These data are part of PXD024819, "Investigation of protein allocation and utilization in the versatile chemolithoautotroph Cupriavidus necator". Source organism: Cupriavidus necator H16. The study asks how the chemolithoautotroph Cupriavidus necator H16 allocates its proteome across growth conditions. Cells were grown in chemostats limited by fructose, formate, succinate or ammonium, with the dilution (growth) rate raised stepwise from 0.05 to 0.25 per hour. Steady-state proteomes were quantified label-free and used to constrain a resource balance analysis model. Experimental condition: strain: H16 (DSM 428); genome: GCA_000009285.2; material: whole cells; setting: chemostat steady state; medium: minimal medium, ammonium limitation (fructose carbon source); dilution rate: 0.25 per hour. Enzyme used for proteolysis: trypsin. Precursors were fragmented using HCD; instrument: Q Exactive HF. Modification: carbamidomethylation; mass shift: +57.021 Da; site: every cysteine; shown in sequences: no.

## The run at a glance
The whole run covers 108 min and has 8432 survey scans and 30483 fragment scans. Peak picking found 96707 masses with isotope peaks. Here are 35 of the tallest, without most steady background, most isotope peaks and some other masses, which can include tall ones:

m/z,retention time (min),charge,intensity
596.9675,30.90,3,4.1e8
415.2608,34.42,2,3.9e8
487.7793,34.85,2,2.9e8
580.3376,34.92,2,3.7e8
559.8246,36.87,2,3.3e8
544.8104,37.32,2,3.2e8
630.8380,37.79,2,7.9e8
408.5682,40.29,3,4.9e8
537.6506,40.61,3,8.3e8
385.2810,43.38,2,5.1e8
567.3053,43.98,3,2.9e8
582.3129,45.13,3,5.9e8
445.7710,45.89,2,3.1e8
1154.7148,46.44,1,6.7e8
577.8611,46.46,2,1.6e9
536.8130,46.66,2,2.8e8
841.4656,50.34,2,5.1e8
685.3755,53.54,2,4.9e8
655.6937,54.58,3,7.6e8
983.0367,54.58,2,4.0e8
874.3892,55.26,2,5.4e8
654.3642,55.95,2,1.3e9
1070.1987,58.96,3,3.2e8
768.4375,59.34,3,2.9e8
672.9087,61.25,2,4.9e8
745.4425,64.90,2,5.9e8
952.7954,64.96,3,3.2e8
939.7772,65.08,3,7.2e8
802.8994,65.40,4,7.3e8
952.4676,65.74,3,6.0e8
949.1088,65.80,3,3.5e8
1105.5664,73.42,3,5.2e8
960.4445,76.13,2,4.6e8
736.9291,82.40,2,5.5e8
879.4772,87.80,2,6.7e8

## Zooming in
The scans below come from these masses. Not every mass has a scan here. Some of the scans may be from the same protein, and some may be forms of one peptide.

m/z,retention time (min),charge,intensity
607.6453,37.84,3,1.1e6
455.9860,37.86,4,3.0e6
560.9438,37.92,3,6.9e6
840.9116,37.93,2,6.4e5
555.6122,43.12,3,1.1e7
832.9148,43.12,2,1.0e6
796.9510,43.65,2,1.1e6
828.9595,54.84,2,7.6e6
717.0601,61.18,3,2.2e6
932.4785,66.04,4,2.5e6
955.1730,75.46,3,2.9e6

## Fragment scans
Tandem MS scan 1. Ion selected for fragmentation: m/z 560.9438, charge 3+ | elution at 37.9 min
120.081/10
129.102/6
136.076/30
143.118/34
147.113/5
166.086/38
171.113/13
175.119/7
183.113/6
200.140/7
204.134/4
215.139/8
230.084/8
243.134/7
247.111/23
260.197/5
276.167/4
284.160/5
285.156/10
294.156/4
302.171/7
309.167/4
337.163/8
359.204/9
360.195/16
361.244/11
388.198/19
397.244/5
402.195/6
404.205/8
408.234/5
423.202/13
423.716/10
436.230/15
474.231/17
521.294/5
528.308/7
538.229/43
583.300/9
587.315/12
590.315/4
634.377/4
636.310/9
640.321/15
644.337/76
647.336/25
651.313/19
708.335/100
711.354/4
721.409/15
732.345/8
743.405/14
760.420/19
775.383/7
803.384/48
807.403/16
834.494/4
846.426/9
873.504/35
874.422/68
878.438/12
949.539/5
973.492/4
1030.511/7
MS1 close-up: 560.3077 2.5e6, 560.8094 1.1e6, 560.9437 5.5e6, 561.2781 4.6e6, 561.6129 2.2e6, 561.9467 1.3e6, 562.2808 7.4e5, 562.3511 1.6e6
Possible sequences:
  AAGHVFGYAVGLDM[Oxidation]TR: secure
Protein: FAA hydrolase family protein (H16_A0361, Q0KEQ9)
Peak annotations: [(120.081, "imm F"), (136.076, "imm Y"), (143.118, "internal AV-28"), (171.113, "internal AV"), (175.119, "y1"), (276.167, "y2"), (294.156, "internal GHV"), (309.167, "a4"), (337.163, "b4"), (359.204, "y3-64"), (402.195, "b8^2"), (404.205, "y7^2"), (408.234, "a5"), (423.202, "y3"), (436.230, "b5"), (474.231, "y4-64"), (538.229, "y4"), (583.300, "b6"), (587.315, "y5-64"), (640.321, "b7"), (644.337, "y6-64"), (651.313, "y5"), (708.335, "y6"), (743.405, "y7-64"), (775.383, "a8"), (803.384, "b8"), (807.403, "y7"), (846.426, "a9"), (874.422, "b9"), (878.438, "y8"), (973.492, "b10"), (1030.511, "b11")]
Likely also present: VM[Oxidation]LLGSGELGK [z=2] - y1 147.113, y2 204.134, b2 247.111, b3 360.195, y6 590.315, y7 647.336, y8 760.420, y9 873.504

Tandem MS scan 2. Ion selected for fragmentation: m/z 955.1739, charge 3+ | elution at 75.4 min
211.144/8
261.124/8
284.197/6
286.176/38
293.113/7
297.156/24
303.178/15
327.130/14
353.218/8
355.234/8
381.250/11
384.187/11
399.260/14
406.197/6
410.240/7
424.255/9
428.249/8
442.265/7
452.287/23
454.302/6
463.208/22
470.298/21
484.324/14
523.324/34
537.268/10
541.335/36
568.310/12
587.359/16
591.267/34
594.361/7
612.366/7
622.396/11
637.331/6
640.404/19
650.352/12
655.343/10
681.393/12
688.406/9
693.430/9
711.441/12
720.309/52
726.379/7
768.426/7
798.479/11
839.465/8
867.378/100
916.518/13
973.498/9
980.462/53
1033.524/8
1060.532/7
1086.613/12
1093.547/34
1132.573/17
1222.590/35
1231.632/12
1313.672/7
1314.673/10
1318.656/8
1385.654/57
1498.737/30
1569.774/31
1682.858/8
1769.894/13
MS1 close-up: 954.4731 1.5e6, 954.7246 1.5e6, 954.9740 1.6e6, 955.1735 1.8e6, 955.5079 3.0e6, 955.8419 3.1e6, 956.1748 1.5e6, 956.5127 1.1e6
Possible sequences:
  SVVLAAVASPAQSLALYELLFEQCGAR: secure
Protein: FAD-binding oxidoreductase (glcD3, Q0KBU8)
Peak annotations: [(284.197, "internal VLA"), (286.176, "b3"), (293.113, "internal YE"), (297.156, "internal PAQ"), (303.178, "y3"), (355.234, "internal VLAA"), (381.250, "b4-18"), (384.187, "internal SPAQ"), (399.260, "b4"), (406.197, "internal LYE"), (452.287, "b5-18"), (463.208, "y4"), (470.298, "b5"), (523.324, "b6-18"), (541.335, "b6"), (568.310, "internal PAQSLA"), (591.267, "y5"), (622.396, "b7-18"), (640.404, "b7"), (693.430, "b8-18"), (711.441, "b8"), (720.309, "y6"), (798.479, "b9"), (867.378, "y7"), (980.462, "y8"), (1033.524, "y18^2"), (1093.547, "y9"), (1222.590, "y10"), (1385.654, "y11"), (1498.737, "y12"), (1569.774, "y13"), (1682.858, "y14"), (1769.894, "y15")]

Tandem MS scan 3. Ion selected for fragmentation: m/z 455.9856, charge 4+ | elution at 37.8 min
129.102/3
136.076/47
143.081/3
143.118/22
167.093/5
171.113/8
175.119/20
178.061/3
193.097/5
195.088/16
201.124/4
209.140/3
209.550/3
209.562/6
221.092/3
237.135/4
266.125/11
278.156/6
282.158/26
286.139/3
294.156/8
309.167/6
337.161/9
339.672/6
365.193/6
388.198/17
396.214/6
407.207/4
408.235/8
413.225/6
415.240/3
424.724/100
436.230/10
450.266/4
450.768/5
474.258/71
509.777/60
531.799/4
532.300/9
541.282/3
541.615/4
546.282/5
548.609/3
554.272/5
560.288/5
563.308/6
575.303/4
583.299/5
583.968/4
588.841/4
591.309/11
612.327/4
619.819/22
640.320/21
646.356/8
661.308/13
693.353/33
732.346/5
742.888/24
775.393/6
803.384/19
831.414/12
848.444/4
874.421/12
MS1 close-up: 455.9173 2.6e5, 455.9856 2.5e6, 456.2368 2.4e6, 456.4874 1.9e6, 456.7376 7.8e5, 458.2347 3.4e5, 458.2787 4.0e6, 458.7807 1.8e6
Compared with scan 1, the neutral mass is about 140.10 Da heavier. Shared peaks include that scan's b4, b5, b6, b7, b8, b9 and y1. Moved by the same mass, divided by the ion's charge: that scan's y3 to 563.308 (y4 here), y6 to 848.444 (y7 here), y7^2 to 474.258 (y8^2 here).
Possible sequences:
  AAGHVFGYAVGLDMTRR: secure
Protein: FAA hydrolase family protein (H16_A0361, Q0KEQ9)
Peak annotations: [(136.076, "imm Y"), (143.081, "b2"), (143.118, "internal AV-28"), (167.093, "internal GH-28"), (171.113, "internal AV"), (175.119, "y1"), (193.097, "internal GY-28"), (195.088, "internal GH"), (209.140, "internal HV-28"), (221.092, "internal GY"), (237.135, "internal HV"), (266.125, "internal AGH"), (282.158, "y4^2"), (286.139, "internal GLD"), (294.156, "internal GHV"), (309.167, "a4"), (337.161, "b4"), (339.672, "y5^2"), (365.193, "internal AGHV"), (396.214, "y6^2"), (408.235, "a5"), (415.240, "y3-17"), (424.724, "y7^2"), (436.230, "b5"), (474.258, "y8^2"), (509.777, "y9^2"), (541.282, "y14^3"), (541.615, "y14^3 M+1"), (546.282, "y4-17"), (560.288, "y15^3"), (563.308, "y4"), (583.299, "b6"), (583.968, "y16^3"), (591.309, "y10^2"), (612.327, "a7"), (619.819, "y11^2"), (640.320, "b7"), (661.308, "y5-17"), (693.353, "y12^2"), (742.888, "y13^2"), (775.393, "a8"), (803.384, "b8"), (831.414, "y7-17"), (848.444, "y7"), (874.421, "b9")]

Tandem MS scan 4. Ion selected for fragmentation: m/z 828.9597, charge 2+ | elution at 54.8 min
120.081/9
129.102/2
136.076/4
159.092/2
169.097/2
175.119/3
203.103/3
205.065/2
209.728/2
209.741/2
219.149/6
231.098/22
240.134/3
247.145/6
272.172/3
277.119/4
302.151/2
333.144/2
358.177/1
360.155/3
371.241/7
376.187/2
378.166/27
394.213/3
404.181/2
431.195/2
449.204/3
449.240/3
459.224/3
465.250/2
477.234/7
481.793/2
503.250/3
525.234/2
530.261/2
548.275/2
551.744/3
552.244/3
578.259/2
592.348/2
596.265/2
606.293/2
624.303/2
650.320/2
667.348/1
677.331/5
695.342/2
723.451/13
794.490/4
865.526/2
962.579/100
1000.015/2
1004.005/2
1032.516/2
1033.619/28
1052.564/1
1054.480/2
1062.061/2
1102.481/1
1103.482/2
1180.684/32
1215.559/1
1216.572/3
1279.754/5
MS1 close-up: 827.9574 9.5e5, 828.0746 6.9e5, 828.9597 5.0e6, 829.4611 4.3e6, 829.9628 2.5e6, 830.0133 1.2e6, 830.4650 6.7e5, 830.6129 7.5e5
Possible sequences:
  TEFVFAPAAPVGVPVR: secure
Protein: FAA hydrolase family protein (H16_A0361, Q0KEQ9)
Peak annotations: [(120.081, "imm F"), (169.097, "internal AP"), (175.119, "y1"), (203.103, "a2"), (219.149, "internal FV-28"), (231.098, "b2"), (240.134, "internal APA"), (247.145, "internal FV"), (277.119, "internal EF"), (358.177, "internal EFV-18"), (360.155, "b3-18"), (371.241, "y3"), (376.187, "internal EFV"), (378.166, "b3"), (394.213, "internal FVF"), (449.240, "a4"), (459.224, "b4-18"), (465.250, "internal FVFA"), (477.234, "b4"), (481.793, "y10^2"), (606.293, "b5-18"), (624.303, "b5"), (667.348, "a6"), (677.331, "b6-18"), (695.342, "b6"), (723.451, "y7"), (794.490, "y8"), (865.526, "y9"), (962.579, "y10"), (1033.619, "y11"), (1180.684, "y12"), (1279.754, "y13")]

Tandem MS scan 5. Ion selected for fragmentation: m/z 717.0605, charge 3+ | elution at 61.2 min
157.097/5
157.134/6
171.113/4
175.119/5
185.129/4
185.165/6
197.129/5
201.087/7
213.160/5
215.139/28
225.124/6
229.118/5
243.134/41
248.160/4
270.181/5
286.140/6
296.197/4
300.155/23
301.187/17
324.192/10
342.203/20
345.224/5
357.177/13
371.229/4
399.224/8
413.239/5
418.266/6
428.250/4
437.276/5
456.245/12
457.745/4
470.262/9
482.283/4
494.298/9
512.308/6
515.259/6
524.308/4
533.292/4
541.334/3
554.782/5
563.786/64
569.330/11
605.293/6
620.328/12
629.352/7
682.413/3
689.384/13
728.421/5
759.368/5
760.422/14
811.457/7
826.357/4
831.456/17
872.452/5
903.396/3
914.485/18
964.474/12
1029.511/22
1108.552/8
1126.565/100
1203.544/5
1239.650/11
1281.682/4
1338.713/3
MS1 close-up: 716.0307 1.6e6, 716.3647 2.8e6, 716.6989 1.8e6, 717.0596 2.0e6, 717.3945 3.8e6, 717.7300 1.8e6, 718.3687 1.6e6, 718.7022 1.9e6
Possible sequences:
  ELVLGVEAVLPN[Deamidated]GEVFHGLR: secure
Protein: FAD-binding oxidoreductase (glcD3, Q0KBU8)
Peak annotations: [(157.097, "internal GV"), (171.113, "internal LG"), (175.119, "y1"), (185.165, "internal LV-28"), (201.087, "internal EA"), (213.160, "internal LV"), (215.139, "a2"), (225.124, "b2-18"), (229.118, "internal VE"), (243.134, "b2"), (270.181, "internal VLG"), (286.140, "internal GVE"), (300.155, "internal VEA"), (324.192, "b3-18"), (342.203, "b3"), (345.224, "y3"), (357.177, "internal GVEA"), (399.224, "internal LGVE"), (413.239, "internal EAVL"), (437.276, "b4-18"), (457.745, "y8^2"), (482.283, "y4"), (494.298, "b5-18"), (512.308, "b5"), (515.259, "y9^2"), (554.782, "y10-18^2"), (563.786, "y10^2"), (620.328, "y11^2"), (629.352, "y5"), (728.421, "y6"), (811.457, "b8"), (914.485, "y8"), (1029.511, "y9"), (1108.552, "y10-18"), (1126.565, "y10"), (1239.650, "y11"), (1338.713, "y12")]

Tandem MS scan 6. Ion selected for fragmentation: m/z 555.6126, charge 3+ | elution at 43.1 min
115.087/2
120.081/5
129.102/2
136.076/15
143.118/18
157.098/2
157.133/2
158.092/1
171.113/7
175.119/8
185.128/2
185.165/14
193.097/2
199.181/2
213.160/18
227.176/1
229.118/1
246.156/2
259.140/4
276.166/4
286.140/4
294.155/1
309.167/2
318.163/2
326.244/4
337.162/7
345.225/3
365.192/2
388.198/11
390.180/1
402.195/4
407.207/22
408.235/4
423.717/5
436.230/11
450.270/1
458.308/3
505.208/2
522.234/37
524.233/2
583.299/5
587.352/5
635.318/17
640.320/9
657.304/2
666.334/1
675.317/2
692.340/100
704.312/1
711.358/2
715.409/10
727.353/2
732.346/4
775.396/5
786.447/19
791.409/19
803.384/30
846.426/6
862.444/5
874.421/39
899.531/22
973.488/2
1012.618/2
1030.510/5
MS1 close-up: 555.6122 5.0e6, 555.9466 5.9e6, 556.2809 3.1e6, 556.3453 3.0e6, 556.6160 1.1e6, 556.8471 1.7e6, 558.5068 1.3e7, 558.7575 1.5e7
Against scan 1, this peptide measures about 15.99 Da lighter. Shared peaks include scan 1's b7, b8, b8^2, b9, b10, b11, y1 and y2. Shifted by that mass: that scan's y3 to 407.207, y4 to 522.234, y5 to 635.318, y6 to 692.340, y7 to 791.409.
Possible sequences:
  AAGHVFGYAVGLDMTR: secure
Protein: FAA hydrolase family protein (H16_A0361, Q0KEQ9)
Peak annotations: [(115.087, "a2"), (120.081, "imm F"), (129.102, "internal VG-28"), (136.076, "imm Y"), (143.118, "internal AV-28"), (157.098, "internal VG"), (158.092, "y1-17"), (171.113, "internal AV"), (175.119, "y1"), (229.118, "internal LD"), (259.140, "y2-17"), (276.166, "y2"), (286.140, "internal GLD"), (294.155, "internal GHV"), (309.167, "a4"), (318.163, "y5^2"), (337.162, "b4"), (365.192, "internal AGHV"), (390.180, "y3-17"), (402.195, "b8^2"), (407.207, "y3"), (408.235, "a5"), (436.230, "b5"), (505.208, "y4-17"), (522.234, "y4"), (583.299, "b6"), (635.318, "y5"), (640.320, "b7"), (675.317, "y6-17"), (692.340, "y6"), (791.409, "y7"), (803.384, "b8"), (846.426, "a9"), (862.444, "y8"), (874.421, "b9"), (973.488, "b10"), (1030.510, "b11")]
Likely also present: VLLAQEIVAR [z=2] - b2 213.160, y2 246.156, b3 326.244, y3 345.225, y4 458.308, y5 587.352, y6 715.409, y7 786.447, y8 899.531, y9 1012.618

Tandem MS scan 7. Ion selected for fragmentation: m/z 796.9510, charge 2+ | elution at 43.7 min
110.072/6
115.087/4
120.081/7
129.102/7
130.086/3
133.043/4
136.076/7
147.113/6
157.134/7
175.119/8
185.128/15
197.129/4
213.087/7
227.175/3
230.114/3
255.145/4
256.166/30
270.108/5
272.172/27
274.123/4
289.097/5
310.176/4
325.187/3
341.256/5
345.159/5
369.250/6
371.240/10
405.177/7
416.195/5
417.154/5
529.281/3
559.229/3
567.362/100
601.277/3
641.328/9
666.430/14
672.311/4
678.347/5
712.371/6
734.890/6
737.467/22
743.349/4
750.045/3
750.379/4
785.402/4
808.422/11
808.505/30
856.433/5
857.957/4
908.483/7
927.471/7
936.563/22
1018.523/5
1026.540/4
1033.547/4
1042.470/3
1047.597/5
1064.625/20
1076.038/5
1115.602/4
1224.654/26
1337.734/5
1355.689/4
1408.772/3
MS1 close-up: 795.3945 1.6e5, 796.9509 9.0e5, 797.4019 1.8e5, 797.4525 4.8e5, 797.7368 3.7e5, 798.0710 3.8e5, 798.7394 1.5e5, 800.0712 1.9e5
Possible sequences:
  ALALCQQAAVPVVPR: secure
Protein: FAD-binding oxidoreductase (glcD3, Q0KBU8)
Peak annotations: [(133.043, "imm C(cam)"), (157.134, "a2"), (175.119, "y1"), (185.128, "b2"), (197.129, "internal VP"), (255.145, "y2-17"), (256.166, "b3"), (272.172, "y2"), (274.123, "internal LC"), (289.097, "internal CQ"), (341.256, "a4"), (345.159, "internal ALC"), (369.250, "b4"), (371.240, "y3"), (417.154, "internal CQQ"), (529.281, "b5"), (567.362, "y5"), (666.430, "y6"), (737.467, "y7"), (785.402, "b7"), (808.505, "y8"), (856.433, "b8"), (927.471, "b9"), (936.563, "y9"), (1026.540, "b10"), (1047.597, "y10-17"), (1064.625, "y10"), (1224.654, "y11"), (1337.734, "y12"), (1408.772, "y13")]
Likely also present: AAPDGYTVFIGGAHHAIAPSFYK [z=3] - y1 147.113, y2 310.176, y5 641.328, y6 712.371, y9 1033.547, y13 1355.689

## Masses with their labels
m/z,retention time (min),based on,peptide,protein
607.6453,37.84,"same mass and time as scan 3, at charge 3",AAGHVFGYAVGLDMTRR,FAA hydrolase family protein (Q0KEQ9)
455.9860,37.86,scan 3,AAGHVFGYAVGLDMTRR,FAA hydrolase family protein (Q0KEQ9)
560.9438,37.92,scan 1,AAGHVFGYAVGLDM[Oxidation]TR,FAA hydrolase family protein (Q0KEQ9)
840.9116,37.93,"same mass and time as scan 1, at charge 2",AAGHVFGYAVGLDM[Oxidation]TR,FAA hydrolase family protein (Q0KEQ9)
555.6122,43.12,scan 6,AAGHVFGYAVGLDMTR,FAA hydrolase family protein (Q0KEQ9)
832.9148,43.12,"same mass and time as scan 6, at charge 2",AAGHVFGYAVGLDMTR,FAA hydrolase family protein (Q0KEQ9)
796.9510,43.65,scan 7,ALALCQQAAVPVVPR,glcD3
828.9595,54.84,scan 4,TEFVFAPAAPVGVPVR,FAA hydrolase family protein (Q0KEQ9)
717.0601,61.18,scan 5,ELVLGVEAVLPN[Deamidated]GEVFHGLR,glcD3
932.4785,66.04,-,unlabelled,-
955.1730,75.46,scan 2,SVVLAAVASPAQSLALYELLFEQCGAR,glcD3

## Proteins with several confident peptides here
- Scans 1, 3, 4 and 6: 3 peptides of FAA hydrolase family protein (H16_A0361, Q0KEQ9). These scans cover residues 2-17 and 103-119 of its 233 residues.
- Scans 2, 5 and 7: 3 peptides of FAD-binding oxidoreductase (glcD3, Q0KBU8). These scans cover residues 56-70, 164-183 and 223-249 of its 470 residues.